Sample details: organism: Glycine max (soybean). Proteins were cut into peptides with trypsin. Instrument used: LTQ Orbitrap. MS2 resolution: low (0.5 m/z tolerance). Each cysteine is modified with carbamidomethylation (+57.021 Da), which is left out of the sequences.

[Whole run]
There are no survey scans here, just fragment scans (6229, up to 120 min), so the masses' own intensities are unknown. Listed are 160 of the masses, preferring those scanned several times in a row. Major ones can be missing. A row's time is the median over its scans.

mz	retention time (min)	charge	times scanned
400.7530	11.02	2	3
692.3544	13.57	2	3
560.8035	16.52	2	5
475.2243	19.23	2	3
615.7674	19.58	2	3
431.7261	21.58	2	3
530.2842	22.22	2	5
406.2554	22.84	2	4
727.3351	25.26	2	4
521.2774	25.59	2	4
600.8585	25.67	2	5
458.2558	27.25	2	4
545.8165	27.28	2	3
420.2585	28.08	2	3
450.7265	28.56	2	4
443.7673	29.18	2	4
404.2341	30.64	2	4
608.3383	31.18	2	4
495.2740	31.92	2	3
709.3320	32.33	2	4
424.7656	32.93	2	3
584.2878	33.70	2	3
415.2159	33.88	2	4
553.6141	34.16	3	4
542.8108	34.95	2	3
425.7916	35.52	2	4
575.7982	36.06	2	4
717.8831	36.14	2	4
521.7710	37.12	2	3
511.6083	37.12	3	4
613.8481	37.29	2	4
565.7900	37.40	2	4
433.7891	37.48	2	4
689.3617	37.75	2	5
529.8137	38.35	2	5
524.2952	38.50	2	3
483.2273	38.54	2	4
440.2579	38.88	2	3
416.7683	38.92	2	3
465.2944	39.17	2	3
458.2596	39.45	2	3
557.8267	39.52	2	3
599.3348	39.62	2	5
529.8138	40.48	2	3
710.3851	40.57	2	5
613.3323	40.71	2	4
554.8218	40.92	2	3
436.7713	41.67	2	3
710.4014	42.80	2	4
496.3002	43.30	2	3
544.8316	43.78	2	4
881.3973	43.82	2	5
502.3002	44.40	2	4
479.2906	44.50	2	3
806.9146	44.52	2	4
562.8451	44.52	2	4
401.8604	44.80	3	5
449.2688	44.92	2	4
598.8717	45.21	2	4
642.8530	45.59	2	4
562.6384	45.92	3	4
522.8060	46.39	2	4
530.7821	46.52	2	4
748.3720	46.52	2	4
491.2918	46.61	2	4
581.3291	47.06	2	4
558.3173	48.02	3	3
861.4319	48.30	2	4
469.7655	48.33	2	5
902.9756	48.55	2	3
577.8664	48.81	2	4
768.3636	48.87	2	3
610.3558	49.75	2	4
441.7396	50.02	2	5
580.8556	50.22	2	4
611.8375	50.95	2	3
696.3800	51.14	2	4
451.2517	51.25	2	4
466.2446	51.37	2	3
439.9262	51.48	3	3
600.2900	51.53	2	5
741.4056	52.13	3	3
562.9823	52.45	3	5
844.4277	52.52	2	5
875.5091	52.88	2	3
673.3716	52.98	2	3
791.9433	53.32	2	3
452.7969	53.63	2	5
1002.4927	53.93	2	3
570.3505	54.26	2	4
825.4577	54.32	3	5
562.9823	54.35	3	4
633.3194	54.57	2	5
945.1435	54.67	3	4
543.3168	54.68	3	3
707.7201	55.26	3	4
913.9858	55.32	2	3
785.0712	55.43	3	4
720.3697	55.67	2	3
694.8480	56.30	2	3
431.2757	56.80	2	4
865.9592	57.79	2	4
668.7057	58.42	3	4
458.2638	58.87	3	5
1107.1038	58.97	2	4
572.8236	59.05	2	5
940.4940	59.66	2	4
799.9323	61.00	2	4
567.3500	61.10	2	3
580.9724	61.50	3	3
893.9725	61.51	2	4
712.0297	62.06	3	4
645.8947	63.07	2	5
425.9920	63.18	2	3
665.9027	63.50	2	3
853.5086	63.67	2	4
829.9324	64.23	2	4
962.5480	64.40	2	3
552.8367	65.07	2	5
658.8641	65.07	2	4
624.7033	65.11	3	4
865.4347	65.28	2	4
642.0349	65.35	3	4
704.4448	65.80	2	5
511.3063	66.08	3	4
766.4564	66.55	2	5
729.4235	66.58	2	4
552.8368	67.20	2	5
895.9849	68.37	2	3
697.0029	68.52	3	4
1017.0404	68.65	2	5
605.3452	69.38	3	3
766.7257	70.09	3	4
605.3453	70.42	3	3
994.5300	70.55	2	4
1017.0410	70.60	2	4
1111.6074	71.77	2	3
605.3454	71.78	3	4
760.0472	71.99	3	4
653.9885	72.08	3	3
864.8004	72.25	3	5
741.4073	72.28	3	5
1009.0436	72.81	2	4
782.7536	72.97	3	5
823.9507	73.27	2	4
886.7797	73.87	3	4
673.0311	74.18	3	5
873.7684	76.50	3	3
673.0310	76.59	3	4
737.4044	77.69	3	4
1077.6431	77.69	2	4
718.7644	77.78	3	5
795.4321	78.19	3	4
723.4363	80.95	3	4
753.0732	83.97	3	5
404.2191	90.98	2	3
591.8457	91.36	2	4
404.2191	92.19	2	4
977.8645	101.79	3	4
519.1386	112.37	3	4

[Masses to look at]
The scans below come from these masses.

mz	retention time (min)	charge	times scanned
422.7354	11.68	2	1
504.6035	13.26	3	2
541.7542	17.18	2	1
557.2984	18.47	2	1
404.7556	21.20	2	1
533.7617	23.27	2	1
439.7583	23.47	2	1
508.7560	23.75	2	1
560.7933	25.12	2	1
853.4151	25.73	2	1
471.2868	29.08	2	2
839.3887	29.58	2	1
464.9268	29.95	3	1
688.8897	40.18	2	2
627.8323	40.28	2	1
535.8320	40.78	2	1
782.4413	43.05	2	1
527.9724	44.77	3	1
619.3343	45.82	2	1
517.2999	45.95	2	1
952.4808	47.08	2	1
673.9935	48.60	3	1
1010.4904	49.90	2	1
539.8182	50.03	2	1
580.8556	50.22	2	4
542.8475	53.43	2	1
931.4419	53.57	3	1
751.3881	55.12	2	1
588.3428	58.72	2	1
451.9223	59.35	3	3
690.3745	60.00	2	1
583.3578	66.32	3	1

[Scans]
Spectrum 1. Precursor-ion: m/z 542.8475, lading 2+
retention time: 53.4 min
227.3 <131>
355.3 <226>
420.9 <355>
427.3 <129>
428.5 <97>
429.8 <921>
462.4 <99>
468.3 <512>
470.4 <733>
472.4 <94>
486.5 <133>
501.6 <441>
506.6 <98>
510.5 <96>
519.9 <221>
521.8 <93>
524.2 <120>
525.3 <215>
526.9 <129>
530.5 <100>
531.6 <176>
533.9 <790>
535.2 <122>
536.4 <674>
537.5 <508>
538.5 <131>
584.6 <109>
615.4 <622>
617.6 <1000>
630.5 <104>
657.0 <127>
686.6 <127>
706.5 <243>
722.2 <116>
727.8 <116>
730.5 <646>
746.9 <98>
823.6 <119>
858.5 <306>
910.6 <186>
Hits: {"LLQLFPVVR": "confident"}
Peaks accounted for: 617.6 (y(5)+), 429.8 (y(7)++), 533.9 (prec-H2O++), 470.4 (y(4)+), 730.5 (y(6)+), 615.4 (b(5)+), 468.3 (b(4)+), 858.5 (y(7)+), 355.3 (b(3)+), 910.6 (b(8)+), 486.5 (y(8)++), 227.3 (b(2)+)

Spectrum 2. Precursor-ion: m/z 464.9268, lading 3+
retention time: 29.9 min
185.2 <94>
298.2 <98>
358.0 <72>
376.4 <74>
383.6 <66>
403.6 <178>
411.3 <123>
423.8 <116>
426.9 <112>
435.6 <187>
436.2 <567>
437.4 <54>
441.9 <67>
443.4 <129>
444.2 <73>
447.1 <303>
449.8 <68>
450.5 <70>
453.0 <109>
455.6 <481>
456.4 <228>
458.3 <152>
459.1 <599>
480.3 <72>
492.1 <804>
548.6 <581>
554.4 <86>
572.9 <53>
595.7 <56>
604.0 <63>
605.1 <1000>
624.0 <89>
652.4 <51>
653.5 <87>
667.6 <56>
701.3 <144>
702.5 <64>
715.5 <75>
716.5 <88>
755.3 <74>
Hits: {"SPLLLQM[+15.9949]NPVHK": "confident"}
Peaks accounted for: 605.1 (y(10)++), 492.1 (y(8)++), 459.1 (prec-H2O+++), 548.6 (y(9)++), 436.2 (y(11)+++), 435.6 (y(7)++), 403.6 (y(10)+++), 411.3 (b(4)+), 298.2 (b(3)+), 185.2 (b(2)+), 624.0 (b(11)++), 653.5 (y(11)++), 480.3 (y(4)+), 652.4 (b(6)+)

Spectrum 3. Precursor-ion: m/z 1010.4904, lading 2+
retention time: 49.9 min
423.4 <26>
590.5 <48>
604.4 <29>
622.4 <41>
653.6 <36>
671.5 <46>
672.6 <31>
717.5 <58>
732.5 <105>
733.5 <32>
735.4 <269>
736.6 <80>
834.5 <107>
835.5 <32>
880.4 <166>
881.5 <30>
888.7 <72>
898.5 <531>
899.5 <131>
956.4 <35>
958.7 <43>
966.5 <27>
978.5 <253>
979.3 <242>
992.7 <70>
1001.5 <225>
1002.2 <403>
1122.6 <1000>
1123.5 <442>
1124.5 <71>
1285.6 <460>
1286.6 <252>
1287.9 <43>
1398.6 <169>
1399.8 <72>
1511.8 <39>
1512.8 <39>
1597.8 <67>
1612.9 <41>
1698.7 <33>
Hits: {"M[+15.9949]PYTLLYPSSEEGLTFR": "confident"}
Peaks accounted for: 1122.6 (y(10)+), 898.5 (b(7)+), 1285.6 (y(11)+), 1123.5 (y(10)+ isotope), 735.4 (b(6)+), 978.5 (b(8)-NH3+), 1286.6 (y(11)+ isotope), 1001.5 (prec-H2O++), 1398.6 (y(12)+), 880.4 (b(7)-H2O+), 899.5 (b(7)+ isotope), 834.5 (y(7)-NH3+), 1399.8 (y(12)+ isotope), 888.7 (y(15)++), 1597.8 (b(14)+), 717.5 (b(6)-H2O+), 1612.9 (y(14)+), 622.4 (b(5)+), 1512.8 (y(13)+ isotope), 1511.8 (y(13)+), 1698.7 (b(15)+), 835.5 (y(7)-NH3+ isotope), 881.5 (b(7)-H2O+ isotope), 604.4 (b(5)-H2O+), 423.4 (y(3)+)

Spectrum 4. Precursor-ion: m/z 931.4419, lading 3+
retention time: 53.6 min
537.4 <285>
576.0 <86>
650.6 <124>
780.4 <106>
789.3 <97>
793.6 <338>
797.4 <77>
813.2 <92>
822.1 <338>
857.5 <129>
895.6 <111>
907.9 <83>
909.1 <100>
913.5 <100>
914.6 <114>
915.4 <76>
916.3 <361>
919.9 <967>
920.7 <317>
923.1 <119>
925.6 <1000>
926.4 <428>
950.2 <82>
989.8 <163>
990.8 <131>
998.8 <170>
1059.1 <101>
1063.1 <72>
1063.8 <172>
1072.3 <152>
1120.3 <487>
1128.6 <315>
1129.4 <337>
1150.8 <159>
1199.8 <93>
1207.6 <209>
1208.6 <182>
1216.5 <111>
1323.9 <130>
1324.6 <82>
Hits: {"HTGPGILSMANAGPGTNGSQFFICTEK": "confident"}
Peaks accounted for: 793.6 (y(14)++), 822.1 (y(15)++), 1128.6 (b(23)++), 537.4 (y(4)+), 1207.6 (b(13)+), 998.8 (b(21)++), 989.8 (b(21)-H2O++), 1150.8 (b(12)+), 1072.3 (b(22)++), 1323.9 (b(26)++), 857.5 (y(16)++), 650.6 (y(5)+), 914.6 (y(17)++), 1216.5 (y(10)+), 1059.1 (y(20)++), 789.3 (b(17)++), 1199.8 (b(24)-H2O++), 813.2 (y(15)-H2O++), 576.0 (b(12)++), 950.2 (y(18)++), 797.4 (y(6)+), 1063.1 (b(22)-H2O++)

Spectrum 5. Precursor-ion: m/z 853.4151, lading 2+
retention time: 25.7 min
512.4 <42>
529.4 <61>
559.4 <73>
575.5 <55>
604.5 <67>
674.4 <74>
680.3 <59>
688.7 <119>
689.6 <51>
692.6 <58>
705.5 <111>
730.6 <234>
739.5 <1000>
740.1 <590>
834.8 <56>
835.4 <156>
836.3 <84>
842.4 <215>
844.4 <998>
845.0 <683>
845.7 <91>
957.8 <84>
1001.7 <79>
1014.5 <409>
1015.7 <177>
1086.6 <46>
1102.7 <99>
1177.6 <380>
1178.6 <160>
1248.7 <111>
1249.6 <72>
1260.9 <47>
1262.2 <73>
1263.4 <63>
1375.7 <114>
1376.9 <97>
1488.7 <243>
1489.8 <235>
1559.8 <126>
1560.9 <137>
Hits: {"LDTQAYGDHTCIIAK": "confident"}
Peaks accounted for: 739.5 (y(13)++), 844.4 (prec-H2O++), 1014.5 (y(9)+), 1177.6 (y(10)+), 1488.7 (b(13)+), 1489.8 (b(13)+ isotope), 730.6 (y(13)-H2O++), 842.4 (y(7)+), 1178.6 (y(10)+ isotope), 1560.9 (b(14)+ isotope), 1559.8 (b(14)+), 1375.7 (b(12)+), 1248.7 (y(11)+), 705.5 (y(6)+), 1102.7 (b(10)+), 957.8 (y(8)+), 1001.7 (b(9)+), 674.4 (b(6)-H2O+), 1249.6 (y(11)+ isotope), 604.5 (y(5)+), 529.4 (b(5)+), 692.6 (b(6)+), 512.4 (b(5)-NH3+)

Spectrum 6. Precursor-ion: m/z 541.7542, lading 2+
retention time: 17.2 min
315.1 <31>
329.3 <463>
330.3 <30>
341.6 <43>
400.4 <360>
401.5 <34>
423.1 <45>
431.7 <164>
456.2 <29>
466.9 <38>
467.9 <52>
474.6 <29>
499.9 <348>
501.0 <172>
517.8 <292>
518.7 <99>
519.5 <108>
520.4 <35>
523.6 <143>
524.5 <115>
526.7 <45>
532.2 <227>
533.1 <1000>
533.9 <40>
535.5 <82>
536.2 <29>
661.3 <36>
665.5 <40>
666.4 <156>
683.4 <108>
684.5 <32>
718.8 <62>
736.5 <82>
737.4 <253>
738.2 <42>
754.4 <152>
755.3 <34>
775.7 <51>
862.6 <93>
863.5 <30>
Hits: {"GYSGGNFAPGR": "confident"}
Peaks accounted for: 533.1 (prec-H2O++), 329.3 (y(3)+), 400.4 (y(4)+), 737.4 (b(8)-NH3+), 666.4 (b(7)-NH3+), 754.4 (b(8)+), 683.4 (b(7)+), 862.6 (y(9)+), 736.5 (b(8)-H2O+), 775.7 (y(8)+), 738.2 (b(8)-NH3+ isotope), 665.5 (b(7)-H2O+), 401.5 (y(4)+ isotope), 755.3 (b(8)+ isotope), 684.5 (b(7)+ isotope), 863.5 (y(9)+ isotope), 536.2 (b(6)+)

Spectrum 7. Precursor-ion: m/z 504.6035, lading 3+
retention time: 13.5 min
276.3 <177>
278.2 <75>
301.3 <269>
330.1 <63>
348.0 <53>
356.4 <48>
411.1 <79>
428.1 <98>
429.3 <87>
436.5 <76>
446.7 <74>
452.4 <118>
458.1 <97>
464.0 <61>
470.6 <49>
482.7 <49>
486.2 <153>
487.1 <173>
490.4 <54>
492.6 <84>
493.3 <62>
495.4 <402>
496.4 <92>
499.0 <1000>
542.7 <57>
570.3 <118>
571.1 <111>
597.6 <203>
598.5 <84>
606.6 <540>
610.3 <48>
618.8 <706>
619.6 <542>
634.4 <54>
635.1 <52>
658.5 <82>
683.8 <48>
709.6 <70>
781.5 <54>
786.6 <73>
Hits: {"KFPPQQQQTQPGK": "confident"}
Peaks accounted for: 499.0 (prec-H2O+++), 618.8 (y(11)++), 606.6 (b(10)++), 301.3 (y(3)+), 597.6 (b(10)-H2O++), 276.3 (b(2)+), 452.4 (b(4)-H2O+), 570.3 (y(10)++), 428.1 (b(7)++), 458.1 (y(8)++), 658.5 (y(6)+), 786.6 (y(7)+), 542.7 (b(9)++), 356.4 (b(3)-NH3+)

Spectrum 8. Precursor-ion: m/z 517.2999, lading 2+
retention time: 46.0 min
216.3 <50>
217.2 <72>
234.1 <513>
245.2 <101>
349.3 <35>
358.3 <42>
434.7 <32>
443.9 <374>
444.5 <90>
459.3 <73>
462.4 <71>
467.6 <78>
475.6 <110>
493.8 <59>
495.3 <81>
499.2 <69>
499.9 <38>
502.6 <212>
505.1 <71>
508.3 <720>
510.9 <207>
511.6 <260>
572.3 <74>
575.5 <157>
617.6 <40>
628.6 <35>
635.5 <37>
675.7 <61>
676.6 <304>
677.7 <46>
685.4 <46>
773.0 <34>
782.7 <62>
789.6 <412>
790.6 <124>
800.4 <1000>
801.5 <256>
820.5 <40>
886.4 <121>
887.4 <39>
Hits: {"FPLTLLDSK": "confident"}
Peaks accounted for: 800.4 (b(7)+), 508.3 (prec-H2O++), 234.1 (y(2)+), 789.6 (y(7)+), 443.9 (y(8)++), 676.6 (y(6)+), 801.5 (b(7)+ isotope), 575.5 (y(5)+), 790.6 (y(7)+ isotope), 886.4 (y(8)+), 245.2 (b(2)+), 572.3 (b(5)+), 459.3 (b(4)+), 462.4 (y(4)+), 216.3 (y(2)-H2O+), 677.7 (y(6)+ isotope), 685.4 (b(6)+), 358.3 (b(3)+), 349.3 (y(3)+)

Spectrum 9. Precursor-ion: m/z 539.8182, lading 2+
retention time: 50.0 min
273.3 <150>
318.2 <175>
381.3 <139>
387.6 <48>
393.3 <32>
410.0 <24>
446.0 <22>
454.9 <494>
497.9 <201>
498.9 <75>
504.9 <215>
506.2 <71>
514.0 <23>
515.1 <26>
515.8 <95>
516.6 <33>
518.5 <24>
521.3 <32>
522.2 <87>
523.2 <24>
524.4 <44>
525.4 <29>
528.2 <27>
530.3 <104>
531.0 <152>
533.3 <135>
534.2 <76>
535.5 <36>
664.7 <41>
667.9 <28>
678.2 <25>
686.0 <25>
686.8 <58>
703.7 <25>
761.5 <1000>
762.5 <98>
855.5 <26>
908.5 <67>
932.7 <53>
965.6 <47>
Hits: {"LGFPSAIFVK": "confident"}
Peaks accounted for: 761.5 (y(7)+), 454.9 (y(8)++), 318.2 (b(3)+), 531.0 (prec-H2O++), 381.3 (y(7)++), 762.5 (y(7)+ isotope), 506.2 (y(4)+), 908.5 (y(8)+), 932.7 (b(9)+), 965.6 (y(9)+), 393.3 (y(3)+)

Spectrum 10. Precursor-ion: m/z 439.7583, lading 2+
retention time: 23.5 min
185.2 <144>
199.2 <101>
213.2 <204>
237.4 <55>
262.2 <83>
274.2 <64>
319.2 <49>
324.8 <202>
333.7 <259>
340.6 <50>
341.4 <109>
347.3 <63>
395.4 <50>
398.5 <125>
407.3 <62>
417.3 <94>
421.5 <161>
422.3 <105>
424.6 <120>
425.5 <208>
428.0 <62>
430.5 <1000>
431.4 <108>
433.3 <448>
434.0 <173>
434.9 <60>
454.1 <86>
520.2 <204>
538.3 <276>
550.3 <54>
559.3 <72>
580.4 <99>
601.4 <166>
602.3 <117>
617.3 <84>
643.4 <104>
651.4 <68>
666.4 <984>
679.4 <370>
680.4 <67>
Hits: {"LVQLYSR": "fairly confident"}
Peaks accounted for: 430.5 (prec-H2O++), 666.4 (y(5)+), 538.3 (y(4)+), 333.7 (y(5)++), 425.5 (y(3)+), 213.2 (b(2)+), 185.2 (a(2)+), 341.4 (b(3)+), 617.3 (b(5)+), 262.2 (y(2)+), 407.3 (y(3)-H2O+)

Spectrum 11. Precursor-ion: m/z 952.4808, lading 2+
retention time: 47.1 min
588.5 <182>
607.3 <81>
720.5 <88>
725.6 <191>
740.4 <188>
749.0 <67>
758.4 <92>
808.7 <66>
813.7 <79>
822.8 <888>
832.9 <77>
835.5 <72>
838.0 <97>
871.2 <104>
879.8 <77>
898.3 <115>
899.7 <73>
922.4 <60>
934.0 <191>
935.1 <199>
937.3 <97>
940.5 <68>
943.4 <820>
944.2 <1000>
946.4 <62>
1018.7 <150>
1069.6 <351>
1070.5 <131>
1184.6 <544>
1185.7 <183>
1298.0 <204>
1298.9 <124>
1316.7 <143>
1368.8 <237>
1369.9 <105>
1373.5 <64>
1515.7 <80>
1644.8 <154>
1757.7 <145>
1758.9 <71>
Hits: {"FIFQAIDDNDHGGTIIK": "confident"}
Peaks accounted for: 822.8 (y(15)++), 943.4 (prec-H2O++), 1184.6 (y(11)+), 1069.6 (y(10)+), 1368.8 (y(13)+), 725.6 (y(7)+), 1185.7 (y(11)+ isotope), 588.5 (y(6)+), 1644.8 (b(15)+), 1316.7 (b(11)+), 1070.5 (y(10)+ isotope), 1369.9 (y(13)+ isotope), 720.5 (b(6)+), 607.3 (b(5)+), 879.8 (b(16)++), 835.5 (b(7)+), 749.0 (y(14)++)

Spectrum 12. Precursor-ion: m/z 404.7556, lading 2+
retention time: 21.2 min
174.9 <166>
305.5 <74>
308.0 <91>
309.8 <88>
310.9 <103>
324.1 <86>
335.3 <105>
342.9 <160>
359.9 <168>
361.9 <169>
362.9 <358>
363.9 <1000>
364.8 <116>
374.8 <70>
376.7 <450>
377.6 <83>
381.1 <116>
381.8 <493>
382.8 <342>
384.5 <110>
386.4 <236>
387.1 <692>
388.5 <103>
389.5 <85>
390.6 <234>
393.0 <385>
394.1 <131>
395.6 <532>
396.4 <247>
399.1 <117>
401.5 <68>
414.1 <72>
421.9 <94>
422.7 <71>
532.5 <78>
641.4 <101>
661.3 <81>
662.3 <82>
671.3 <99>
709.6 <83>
Hits: {"HLILANK": "tentative"}
Peaks accounted for: 395.6 (prec-H2O++), 671.3 (y(6)+), 662.3 (b(6)+)

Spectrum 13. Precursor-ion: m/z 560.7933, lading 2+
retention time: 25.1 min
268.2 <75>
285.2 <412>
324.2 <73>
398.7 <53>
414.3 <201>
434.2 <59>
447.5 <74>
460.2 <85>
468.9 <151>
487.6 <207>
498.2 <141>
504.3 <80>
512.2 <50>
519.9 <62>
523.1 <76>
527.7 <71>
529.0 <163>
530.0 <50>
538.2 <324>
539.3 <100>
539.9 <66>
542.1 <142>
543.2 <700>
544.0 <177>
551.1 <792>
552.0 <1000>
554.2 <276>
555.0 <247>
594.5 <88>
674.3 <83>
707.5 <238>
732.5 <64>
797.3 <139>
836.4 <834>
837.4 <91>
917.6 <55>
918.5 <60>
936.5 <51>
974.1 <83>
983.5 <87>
Hits: {"FHELFAQTK": "confident"}
Peaks accounted for: 552.0 (prec-H2O++), 836.4 (y(7)+), 285.2 (b(2)+), 707.5 (y(6)+), 487.6 (y(8)++), 414.3 (b(3)+), 837.4 (y(7)+ isotope), 594.5 (y(5)+), 674.3 (b(5)+), 268.2 (b(2)-NH3+)

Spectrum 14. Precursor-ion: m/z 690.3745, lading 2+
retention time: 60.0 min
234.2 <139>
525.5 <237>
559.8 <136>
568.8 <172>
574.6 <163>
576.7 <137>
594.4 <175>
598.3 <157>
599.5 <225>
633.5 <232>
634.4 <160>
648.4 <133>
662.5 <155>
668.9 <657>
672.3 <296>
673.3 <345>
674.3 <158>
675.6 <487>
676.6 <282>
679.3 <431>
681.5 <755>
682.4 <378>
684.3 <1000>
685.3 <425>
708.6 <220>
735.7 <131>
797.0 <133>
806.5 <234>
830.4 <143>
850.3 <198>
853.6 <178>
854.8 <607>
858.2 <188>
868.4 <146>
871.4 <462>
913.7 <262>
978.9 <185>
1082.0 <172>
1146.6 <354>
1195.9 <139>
Hits: {"DVTDYIVNIISK": "fairly confident"}
Peaks accounted for: 681.5 (prec-H2O++), 1146.6 (b(10)+), 673.3 (y(6)+), 806.5 (b(7)+), 594.4 (b(5)+), 574.6 (y(5)+ or y(10)-H2O++), 674.3 (y(6)+ isotope), 234.2 (y(2)+)

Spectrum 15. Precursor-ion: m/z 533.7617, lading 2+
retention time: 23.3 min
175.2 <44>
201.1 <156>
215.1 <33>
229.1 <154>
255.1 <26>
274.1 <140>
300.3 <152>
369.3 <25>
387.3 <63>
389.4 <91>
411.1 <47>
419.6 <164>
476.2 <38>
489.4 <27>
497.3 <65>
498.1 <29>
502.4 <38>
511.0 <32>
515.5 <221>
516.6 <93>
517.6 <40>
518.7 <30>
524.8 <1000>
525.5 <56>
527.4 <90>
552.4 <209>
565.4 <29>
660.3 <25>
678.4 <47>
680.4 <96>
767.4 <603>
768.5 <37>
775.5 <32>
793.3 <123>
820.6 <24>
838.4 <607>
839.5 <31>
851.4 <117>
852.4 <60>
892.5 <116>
Hits: {"DLASQYDVR": "confident"}
Peaks accounted for: 524.8 (prec-H2O++), 838.4 (y(7)+), 767.4 (y(6)+), 515.5 (b(5)+), 552.4 (y(4)+), 201.1 (a(2)+), 229.1 (b(2)+), 300.3 (b(3)+), 274.1 (y(2)+), 793.3 (b(7)+), 892.5 (b(8)+), 680.4 (y(5)+), 516.6 (b(5)+ isotope), 389.4 (y(3)+), 497.3 (b(5)-H2O+), 387.3 (b(4)+), 678.4 (b(6)+), 175.2 (y(1)+), 768.5 (y(6)+ isotope), 775.5 (b(7)-H2O+), 839.5 (y(7)+ isotope), 498.1 (b(5)-H2O+ isotope), 660.3 (b(6)-H2O+), 369.3 (b(4)-H2O+), 820.6 (y(7)-H2O+)

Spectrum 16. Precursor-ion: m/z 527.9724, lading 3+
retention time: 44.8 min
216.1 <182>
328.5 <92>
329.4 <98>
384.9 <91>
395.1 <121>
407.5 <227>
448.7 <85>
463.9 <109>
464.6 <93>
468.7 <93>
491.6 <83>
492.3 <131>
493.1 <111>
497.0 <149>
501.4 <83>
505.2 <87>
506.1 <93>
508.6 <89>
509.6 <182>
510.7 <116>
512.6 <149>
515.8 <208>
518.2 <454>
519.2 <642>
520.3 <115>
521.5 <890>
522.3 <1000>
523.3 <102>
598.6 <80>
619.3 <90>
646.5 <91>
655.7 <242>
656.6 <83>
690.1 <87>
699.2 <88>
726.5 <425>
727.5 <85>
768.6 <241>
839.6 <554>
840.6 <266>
Hits: {"AVDNVNTVIGPALIGK as its M+1 isotope": "doubtful", "AVDNVNSIIGPALIGK as its M+1 isotope": "doubtful"}
The evidence is split between these peptides.
Peaks accounted for (first sequence): 521.5 (prec-H2O+++), 768.6 (y(8)+), 407.5 (b(8)++), 492.3 (b(10)++), 463.9 (b(9)++), 384.9 (y(8)++), 501.4 (y(5)+)

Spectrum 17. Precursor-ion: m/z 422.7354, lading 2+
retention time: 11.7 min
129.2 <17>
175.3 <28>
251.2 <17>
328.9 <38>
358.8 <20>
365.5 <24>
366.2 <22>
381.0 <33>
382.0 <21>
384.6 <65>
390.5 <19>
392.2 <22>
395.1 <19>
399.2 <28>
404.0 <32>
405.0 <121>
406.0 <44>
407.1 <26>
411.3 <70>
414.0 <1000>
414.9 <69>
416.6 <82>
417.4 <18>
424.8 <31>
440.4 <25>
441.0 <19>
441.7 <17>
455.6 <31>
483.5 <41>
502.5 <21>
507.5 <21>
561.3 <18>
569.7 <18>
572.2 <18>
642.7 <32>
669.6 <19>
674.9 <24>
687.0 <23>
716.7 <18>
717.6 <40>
Hits: {"QGSAAAALR": "confident"}
Peaks accounted for: 414.0 (prec-H2O++), 175.3 (y(1)+), 358.8 (y(8)++)

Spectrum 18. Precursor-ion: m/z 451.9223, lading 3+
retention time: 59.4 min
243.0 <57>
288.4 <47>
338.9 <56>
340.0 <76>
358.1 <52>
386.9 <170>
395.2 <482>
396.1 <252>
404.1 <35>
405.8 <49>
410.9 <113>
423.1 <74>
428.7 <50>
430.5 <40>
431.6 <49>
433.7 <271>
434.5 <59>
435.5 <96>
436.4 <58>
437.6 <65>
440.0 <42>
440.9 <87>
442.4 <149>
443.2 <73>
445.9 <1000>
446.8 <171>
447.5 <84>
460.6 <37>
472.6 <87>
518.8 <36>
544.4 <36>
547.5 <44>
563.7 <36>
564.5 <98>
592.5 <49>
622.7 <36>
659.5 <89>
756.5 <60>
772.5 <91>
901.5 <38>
Hits: {"ESLHPLLEFLR": "fairly confident"}
Peaks accounted for: 445.9 (prec-H2O+++), 395.2 (y(6)++ or b(7)++), 386.9 (b(7)-H2O++ or y(6)-H2O++), 564.5 (y(4)+ or b(5)+), 435.5 (y(3)+), 659.5 (b(6)-H2O+ or y(5)-H2O+), 288.4 (y(2)+), 547.5 (y(4)-NH3+), 460.6 (b(8)++)

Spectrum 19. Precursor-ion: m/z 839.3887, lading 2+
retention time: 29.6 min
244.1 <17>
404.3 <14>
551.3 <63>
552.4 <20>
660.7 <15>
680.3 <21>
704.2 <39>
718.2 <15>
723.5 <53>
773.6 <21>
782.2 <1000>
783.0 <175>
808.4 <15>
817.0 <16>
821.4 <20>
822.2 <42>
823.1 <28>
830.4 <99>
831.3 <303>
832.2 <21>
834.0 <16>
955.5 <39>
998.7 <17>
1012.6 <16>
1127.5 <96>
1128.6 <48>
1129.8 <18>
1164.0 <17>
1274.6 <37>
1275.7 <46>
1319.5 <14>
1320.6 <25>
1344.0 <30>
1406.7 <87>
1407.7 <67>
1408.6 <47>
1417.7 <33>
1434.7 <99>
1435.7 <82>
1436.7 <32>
Hits: {"DRPPQEFQEFCPK": "confident"}
Peaks accounted for: 782.2 (y(12)++), 831.3 (prec-NH3++), 1434.7 (b(11)+), 830.4 (prec-H2O++), 1127.5 (b(9)+), 1406.7 (y(11)+), 1435.7 (b(11)+ isotope), 1407.7 (y(11)+ isotope), 551.3 (y(4)+), 723.5 (b(6)+), 1128.6 (b(9)+ isotope), 955.5 (y(7)+), 704.2 (y(11)++), 1274.6 (b(10)+), 1417.7 (b(11)-NH3+), 680.3 (y(5)+), 552.4 (y(4)+ isotope), 404.3 (y(3)+)

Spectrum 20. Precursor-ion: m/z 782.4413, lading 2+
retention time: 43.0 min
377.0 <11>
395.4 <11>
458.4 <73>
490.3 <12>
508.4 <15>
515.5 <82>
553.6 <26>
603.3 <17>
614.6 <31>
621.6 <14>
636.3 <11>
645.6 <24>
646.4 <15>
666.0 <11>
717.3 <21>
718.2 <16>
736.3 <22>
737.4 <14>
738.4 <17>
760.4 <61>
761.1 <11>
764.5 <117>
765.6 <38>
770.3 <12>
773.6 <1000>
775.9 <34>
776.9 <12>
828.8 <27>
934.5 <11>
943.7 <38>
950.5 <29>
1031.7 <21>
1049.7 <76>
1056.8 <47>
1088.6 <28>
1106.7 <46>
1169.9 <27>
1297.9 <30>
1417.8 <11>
Hits: {"EHQIIDTLVGPTLK": "confident"}
Peaks accounted for: 773.6 (prec-H2O++), 515.5 (y(5)+), 1049.7 (b(9)+), 458.4 (y(4)+), 1056.8 (y(10)+), 1106.7 (b(10)+), 943.7 (y(9)+), 614.6 (y(6)+), 1297.9 (y(12)+), 950.5 (b(8)+), 1088.6 (b(10)-H2O+), 1169.9 (y(11)+), 828.8 (y(8)+), 1031.7 (b(9)-H2O+), 508.4 (b(4)+)

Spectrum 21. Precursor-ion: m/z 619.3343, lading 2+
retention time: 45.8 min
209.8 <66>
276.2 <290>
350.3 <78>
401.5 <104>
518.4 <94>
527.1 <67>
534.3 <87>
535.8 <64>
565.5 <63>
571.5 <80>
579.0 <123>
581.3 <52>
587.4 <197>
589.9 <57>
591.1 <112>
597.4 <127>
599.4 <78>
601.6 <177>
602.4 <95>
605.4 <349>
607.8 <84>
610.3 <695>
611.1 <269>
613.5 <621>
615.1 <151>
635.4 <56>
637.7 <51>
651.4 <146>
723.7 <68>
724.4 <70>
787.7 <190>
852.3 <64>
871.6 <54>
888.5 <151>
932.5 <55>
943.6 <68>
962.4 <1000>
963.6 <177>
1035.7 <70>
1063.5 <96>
Hits: {"MAFTGDTLLIR": "confident"}
Peaks accounted for: 610.3 (prec-H2O++), 605.4 (b(6)-H2O+), 787.7 (y(7)+), 888.5 (y(8)+), 597.4 (y(5)-H2O+), 401.5 (y(3)+), 1063.5 (b(10)+), 518.4 (y(9)++), 350.3 (b(3)+), 724.4 (b(7)+), 932.5 (b(9)-H2O+), 871.6 (y(8)-NH3+)

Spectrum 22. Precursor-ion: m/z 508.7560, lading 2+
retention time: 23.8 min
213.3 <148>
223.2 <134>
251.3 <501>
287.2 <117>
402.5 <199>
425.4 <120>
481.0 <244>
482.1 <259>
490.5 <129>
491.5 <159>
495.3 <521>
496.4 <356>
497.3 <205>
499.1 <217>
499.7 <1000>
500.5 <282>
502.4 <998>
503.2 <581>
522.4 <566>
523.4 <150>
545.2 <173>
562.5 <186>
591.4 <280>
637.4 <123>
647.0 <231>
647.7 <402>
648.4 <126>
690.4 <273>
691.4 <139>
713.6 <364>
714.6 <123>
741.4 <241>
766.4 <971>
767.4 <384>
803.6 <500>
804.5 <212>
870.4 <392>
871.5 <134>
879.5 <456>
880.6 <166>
Hits: {"HLEDVFEK": "confident"}
Peaks accounted for: 499.7 (prec-H2O++), 766.4 (y(6)+), 522.4 (y(4)+), 495.3 (b(4)+), 251.3 (b(2)+), 879.5 (y(7)+), 870.4 (b(7)+), 767.4 (y(6)+ isotope), 741.4 (b(6)+), 880.6 (y(7)+ isotope), 523.4 (y(4)+ isotope), 871.5 (b(7)+ isotope), 223.2 (a(2)+), 637.4 (y(5)+)

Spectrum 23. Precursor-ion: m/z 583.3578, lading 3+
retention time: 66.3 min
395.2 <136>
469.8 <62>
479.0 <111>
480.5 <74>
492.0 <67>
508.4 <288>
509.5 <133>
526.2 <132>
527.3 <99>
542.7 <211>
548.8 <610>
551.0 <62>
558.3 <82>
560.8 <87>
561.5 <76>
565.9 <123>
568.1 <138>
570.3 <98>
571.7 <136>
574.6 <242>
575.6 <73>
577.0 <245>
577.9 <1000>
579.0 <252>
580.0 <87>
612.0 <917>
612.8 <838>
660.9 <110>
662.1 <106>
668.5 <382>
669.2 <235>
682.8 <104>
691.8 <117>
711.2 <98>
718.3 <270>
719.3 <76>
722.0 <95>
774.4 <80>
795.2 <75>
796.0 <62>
Hits: {"EAIVLPPFVAIAVRPR": "tentative", "EAIVLPPFVALAVRPR": "tentative"}
I/L variants: identical fragment masses.
Peaks accounted for (first sequence): 612.0 (y(11)++), 668.5 (y(12)++), 718.3 (y(13)++), 395.2 (b(4)-H2O+), 526.2 (b(5)+), 660.9 (b(13)++), 711.2 (y(6)+), 774.4 (y(14)++)

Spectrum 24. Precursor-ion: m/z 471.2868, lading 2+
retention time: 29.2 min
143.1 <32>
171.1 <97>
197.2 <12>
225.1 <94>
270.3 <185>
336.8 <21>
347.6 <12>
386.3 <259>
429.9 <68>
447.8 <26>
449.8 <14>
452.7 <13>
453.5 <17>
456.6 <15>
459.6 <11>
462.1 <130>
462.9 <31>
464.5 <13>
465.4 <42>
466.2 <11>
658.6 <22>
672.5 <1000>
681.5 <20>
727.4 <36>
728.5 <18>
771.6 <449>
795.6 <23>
Hits: {"AVVPESVLK": "leaning"}
Peaks accounted for: 672.5 (y(6)+), 771.6 (y(7)+), 386.3 (y(7)++), 270.3 (b(3)+), 462.1 (prec-H2O++), 171.1 (b(2)+), 143.1 (a(2)+), 795.6 (b(8)+), 336.8 (y(6)++)

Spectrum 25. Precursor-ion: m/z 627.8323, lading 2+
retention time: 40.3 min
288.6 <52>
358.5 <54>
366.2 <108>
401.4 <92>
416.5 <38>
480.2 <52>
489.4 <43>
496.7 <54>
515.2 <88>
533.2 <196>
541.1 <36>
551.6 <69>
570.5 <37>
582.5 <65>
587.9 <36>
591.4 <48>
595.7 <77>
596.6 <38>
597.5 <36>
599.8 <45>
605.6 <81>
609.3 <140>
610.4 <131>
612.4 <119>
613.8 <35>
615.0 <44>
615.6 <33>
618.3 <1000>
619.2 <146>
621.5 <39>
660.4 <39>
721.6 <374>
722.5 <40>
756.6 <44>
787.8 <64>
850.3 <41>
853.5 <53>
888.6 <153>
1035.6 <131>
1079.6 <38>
Hits: {"M[+15.9949]AFTGDTLLIR as its M+1 isotope": "confident"}
Peaks accounted for: 618.3 (prec-H2O++), 888.6 (y(8)+), 1035.6 (y(9)+), 366.2 (b(3)+), 401.4 (y(3)+), 853.5 (b(8)+), 621.5 (b(6)-H2O+), 1079.6 (b(10)+), 615.6 (y(5)+)

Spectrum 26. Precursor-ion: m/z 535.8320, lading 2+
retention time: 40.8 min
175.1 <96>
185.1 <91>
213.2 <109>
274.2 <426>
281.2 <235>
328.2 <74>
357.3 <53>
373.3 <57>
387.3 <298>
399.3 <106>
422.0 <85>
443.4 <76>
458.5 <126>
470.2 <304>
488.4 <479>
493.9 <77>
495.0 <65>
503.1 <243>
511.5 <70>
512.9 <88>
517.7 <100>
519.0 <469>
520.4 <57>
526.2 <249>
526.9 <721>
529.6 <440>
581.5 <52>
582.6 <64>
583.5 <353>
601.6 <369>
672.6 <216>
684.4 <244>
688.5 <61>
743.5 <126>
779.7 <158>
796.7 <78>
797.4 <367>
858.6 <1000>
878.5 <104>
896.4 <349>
Hits: {"VIDAALTLVR": "confident"}
Peaks accounted for: 858.6 (y(8)+), 526.9 (prec-H2O++), 488.4 (y(4)+), 274.2 (y(2)+), 601.6 (y(5)+), 797.4 (b(8)+), 583.5 (b(6)+), 896.4 (b(9)+), 470.2 (b(5)+), 387.3 (y(3)+), 684.4 (b(7)+), 672.6 (y(6)+), 743.5 (y(7)+), 213.2 (b(2)+), 399.3 (b(4)+), 878.5 (b(9)-H2O+), 175.1 (y(1)+), 185.1 (a(2)+), 328.2 (b(3)+)

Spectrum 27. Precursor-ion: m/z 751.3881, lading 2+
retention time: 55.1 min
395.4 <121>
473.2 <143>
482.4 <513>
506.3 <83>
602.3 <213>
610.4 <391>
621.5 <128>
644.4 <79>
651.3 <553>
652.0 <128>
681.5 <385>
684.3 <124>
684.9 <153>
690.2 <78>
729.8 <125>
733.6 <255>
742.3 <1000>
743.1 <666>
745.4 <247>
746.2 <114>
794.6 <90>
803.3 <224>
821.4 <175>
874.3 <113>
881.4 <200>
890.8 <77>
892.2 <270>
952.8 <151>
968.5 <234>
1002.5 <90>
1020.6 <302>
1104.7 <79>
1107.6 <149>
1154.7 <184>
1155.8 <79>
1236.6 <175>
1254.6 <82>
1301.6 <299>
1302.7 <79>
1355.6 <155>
Hits: {"TVFWSSLAQSFTK": "confident"}
Peaks accounted for: 742.3 (prec-H2O++), 651.3 (y(11)++), 482.4 (y(4)+), 610.4 (y(5)+), 681.5 (y(6)+), 1020.6 (b(9)+), 1301.6 (y(11)+), 968.5 (y(9)+), 881.4 (y(8)+), 1154.7 (y(10)+), 1236.6 (b(11)-H2O+), 821.4 (b(7)+), 1355.6 (b(12)+), 1107.6 (b(10)+), 621.5 (b(5)+), 395.4 (y(3)+), 1002.5 (b(9)-H2O+), 794.6 (y(7)+), 506.3 (a(4)+), 1254.6 (b(11)+), 1155.8 (y(10)+ isotope), 1302.7 (y(11)+ isotope), 690.2 (b(6)-H2O+)

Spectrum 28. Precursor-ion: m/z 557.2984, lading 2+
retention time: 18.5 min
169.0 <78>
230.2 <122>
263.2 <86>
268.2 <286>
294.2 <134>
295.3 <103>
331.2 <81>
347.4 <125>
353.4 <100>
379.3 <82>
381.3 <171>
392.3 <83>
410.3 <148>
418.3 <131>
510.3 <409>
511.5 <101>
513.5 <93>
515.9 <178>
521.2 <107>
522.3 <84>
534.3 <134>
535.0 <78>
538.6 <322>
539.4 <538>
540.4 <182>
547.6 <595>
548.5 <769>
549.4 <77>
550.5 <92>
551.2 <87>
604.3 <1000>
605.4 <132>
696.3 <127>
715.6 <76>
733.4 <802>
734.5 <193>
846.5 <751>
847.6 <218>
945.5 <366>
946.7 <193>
Hits: {"PAVLEGEATAR": "confident"}
Peaks accounted for: 604.3 (y(6)+), 733.4 (y(7)+), 548.5 (prec-H2O++), 846.5 (y(8)+), 510.3 (b(5)+), 945.5 (y(9)+), 268.2 (b(3)+), 847.6 (y(8)+ isotope), 734.5 (y(7)+ isotope), 946.7 (y(9)+ isotope), 381.3 (b(4)+), 605.4 (y(6)+ isotope), 418.3 (y(4)+), 696.3 (b(7)+), 347.4 (y(3)+), 169.0 (b(2)+)

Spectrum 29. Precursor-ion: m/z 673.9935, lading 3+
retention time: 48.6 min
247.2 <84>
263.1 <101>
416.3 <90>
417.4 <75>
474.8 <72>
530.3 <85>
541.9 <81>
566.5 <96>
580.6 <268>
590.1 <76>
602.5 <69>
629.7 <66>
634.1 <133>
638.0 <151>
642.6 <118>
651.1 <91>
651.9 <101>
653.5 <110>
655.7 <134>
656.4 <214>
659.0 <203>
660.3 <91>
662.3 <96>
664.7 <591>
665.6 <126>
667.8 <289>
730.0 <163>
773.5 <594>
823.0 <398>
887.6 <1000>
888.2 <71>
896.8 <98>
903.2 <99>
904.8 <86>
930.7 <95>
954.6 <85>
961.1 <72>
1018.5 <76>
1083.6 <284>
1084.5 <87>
Hits: {"VFEVSLADLQGDEDHAFK": "fairly confident"}
Peaks accounted for: 887.6 (y(16)++), 773.5 (y(14)++), 664.7 (y(12)-H2O++ or y(12)-NH3++), 823.0 (y(15)++), 580.6 (b(11)++ or y(10)++), 730.0 (y(13)++), 638.0 (y(11)++ or b(12)++), 247.2 (b(2)+), 961.1 (y(17)++)

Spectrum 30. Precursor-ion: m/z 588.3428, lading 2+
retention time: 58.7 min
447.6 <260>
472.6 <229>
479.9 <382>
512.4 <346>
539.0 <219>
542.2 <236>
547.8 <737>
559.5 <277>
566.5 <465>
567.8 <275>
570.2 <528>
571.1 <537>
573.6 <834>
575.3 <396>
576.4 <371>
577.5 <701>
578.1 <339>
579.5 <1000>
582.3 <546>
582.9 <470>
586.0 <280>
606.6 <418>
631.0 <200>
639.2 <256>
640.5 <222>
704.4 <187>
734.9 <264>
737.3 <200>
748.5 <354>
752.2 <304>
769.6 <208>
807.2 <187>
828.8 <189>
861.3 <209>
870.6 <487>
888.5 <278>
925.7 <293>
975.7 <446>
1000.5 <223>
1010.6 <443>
Hits: {"SLNLFEIALR": "confident"}
Peaks accounted for: 579.5 (prec-H2O++), 975.7 (y(8)+), 575.3 (b(5)+), 748.5 (y(6)+), 888.5 (b(8)+), 861.3 (y(7)+), 704.4 (b(6)+)

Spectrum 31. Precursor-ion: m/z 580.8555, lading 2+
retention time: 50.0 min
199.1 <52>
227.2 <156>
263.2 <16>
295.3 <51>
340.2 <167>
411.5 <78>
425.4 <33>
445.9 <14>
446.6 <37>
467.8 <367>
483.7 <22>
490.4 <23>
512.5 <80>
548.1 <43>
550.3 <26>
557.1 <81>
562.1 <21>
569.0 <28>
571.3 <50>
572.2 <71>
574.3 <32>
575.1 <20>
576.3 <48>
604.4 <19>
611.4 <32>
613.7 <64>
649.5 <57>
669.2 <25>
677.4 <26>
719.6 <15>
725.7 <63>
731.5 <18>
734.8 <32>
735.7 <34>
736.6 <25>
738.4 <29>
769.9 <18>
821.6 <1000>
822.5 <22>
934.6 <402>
Hits: {"LILPLVSSYR": "fairly confident"}
Peaks accounted for: 821.6 (y(7)+), 934.6 (y(8)+), 467.8 (y(8)++), 340.2 (b(3)+), 227.2 (b(2)+), 512.5 (y(4)+), 649.5 (b(6)+), 199.1 (a(2)+), 425.4 (y(3)+), 611.4 (y(5)+), 550.3 (b(5)+), 822.5 (y(7)+ isotope)

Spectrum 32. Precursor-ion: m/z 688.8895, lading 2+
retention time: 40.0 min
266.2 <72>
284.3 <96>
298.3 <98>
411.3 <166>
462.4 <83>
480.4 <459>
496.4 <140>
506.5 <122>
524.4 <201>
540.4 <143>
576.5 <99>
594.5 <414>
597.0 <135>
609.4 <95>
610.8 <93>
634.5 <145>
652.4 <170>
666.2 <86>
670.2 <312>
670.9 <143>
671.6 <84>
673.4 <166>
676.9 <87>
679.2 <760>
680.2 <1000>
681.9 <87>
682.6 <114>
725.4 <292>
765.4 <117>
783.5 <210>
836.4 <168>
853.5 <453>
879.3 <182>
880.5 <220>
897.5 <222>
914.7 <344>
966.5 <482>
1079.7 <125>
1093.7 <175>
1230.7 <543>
Relative to scan 2, this peptide measures about 15.99 Da lighter. Shared peaks include that scan's b(3)+, b(4)+, b(6)+ and y(4)+. Shifted by that mass, divided by the ion's charge: that scan's y(9)++ to 540.4, y(10)++ to 597.0.
Hits: {"SPLLLQMNPVHK": "confident"}
Peaks accounted for: 680.2 (prec-H2O++), 1230.7 (b(11)+), 966.5 (y(8)+), 480.4 (y(4)+), 853.5 (y(7)+), 594.5 (y(5)+), 725.4 (y(6)+), 897.5 (b(8)+), 880.5 (b(8)-NH3+), 783.5 (b(7)+), 524.4 (b(5)+), 1093.7 (b(10)+), 652.4 (b(6)+), 836.4 (y(7)-NH3+), 411.3 (b(4)+), 634.5 (b(6)-H2O+), 540.4 (y(9)++), 496.4 (a(5)+), 597.0 (y(10)++), 1079.7 (y(9)+), 506.5 (b(5)-H2O+), 765.4 (b(7)-H2O+), 576.5 (y(5)-H2O+), 298.3 (b(3)+), 284.3 (y(2)+), 462.4 (y(4)-H2O+), 266.2 (y(2)-H2O+)

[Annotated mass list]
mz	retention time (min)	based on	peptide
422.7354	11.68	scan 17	QGSAAAALR
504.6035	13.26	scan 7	KFPPQQQQTQPGK
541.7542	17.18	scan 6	GYSGGNFAPGR
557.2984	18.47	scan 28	PAVLEGEATAR
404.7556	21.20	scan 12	HLILANK (only a guess)
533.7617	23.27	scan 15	DLASQYDVR
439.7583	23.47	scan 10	LVQLYSR
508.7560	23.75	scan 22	HLEDVFEK
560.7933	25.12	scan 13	FHELFAQTK
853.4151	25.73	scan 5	LDTQAYGDHTCIIAK
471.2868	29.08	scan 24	AVVPESVLK (uncertain)
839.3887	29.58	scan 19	DRPPQEFQEFCPK
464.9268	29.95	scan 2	SPLLLQM[+15.9949]NPVHK
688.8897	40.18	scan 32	SPLLLQMNPVHK
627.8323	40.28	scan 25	M[+15.9949]AFTGDTLLIR as its M+1 isotope
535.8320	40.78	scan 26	VIDAALTLVR
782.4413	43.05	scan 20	EHQIIDTLVGPTLK
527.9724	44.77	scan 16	AVDNVNTVIGPALIGK as its M+1 isotope (only a guess)
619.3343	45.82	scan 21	MAFTGDTLLIR
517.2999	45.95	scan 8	FPLTLLDSK
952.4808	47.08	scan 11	FIFQAIDDNDHGGTIIK
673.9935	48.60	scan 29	VFEVSLADLQGDEDHAFK
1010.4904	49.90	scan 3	M[+15.9949]PYTLLYPSSEEGLTFR
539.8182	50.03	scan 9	LGFPSAIFVK
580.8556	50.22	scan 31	LILPLVSSYR
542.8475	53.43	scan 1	LLQLFPVVR
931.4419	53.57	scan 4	HTGPGILSMANAGPGTNGSQFFICTEK
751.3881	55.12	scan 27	TVFWSSLAQSFTK
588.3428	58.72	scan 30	SLNLFEIALR
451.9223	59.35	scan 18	ESLHPLLEFLR
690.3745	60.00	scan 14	DVTDYIVNIISK
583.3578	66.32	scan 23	EAIVLPPFVAIAVRPR (I or L uncertain)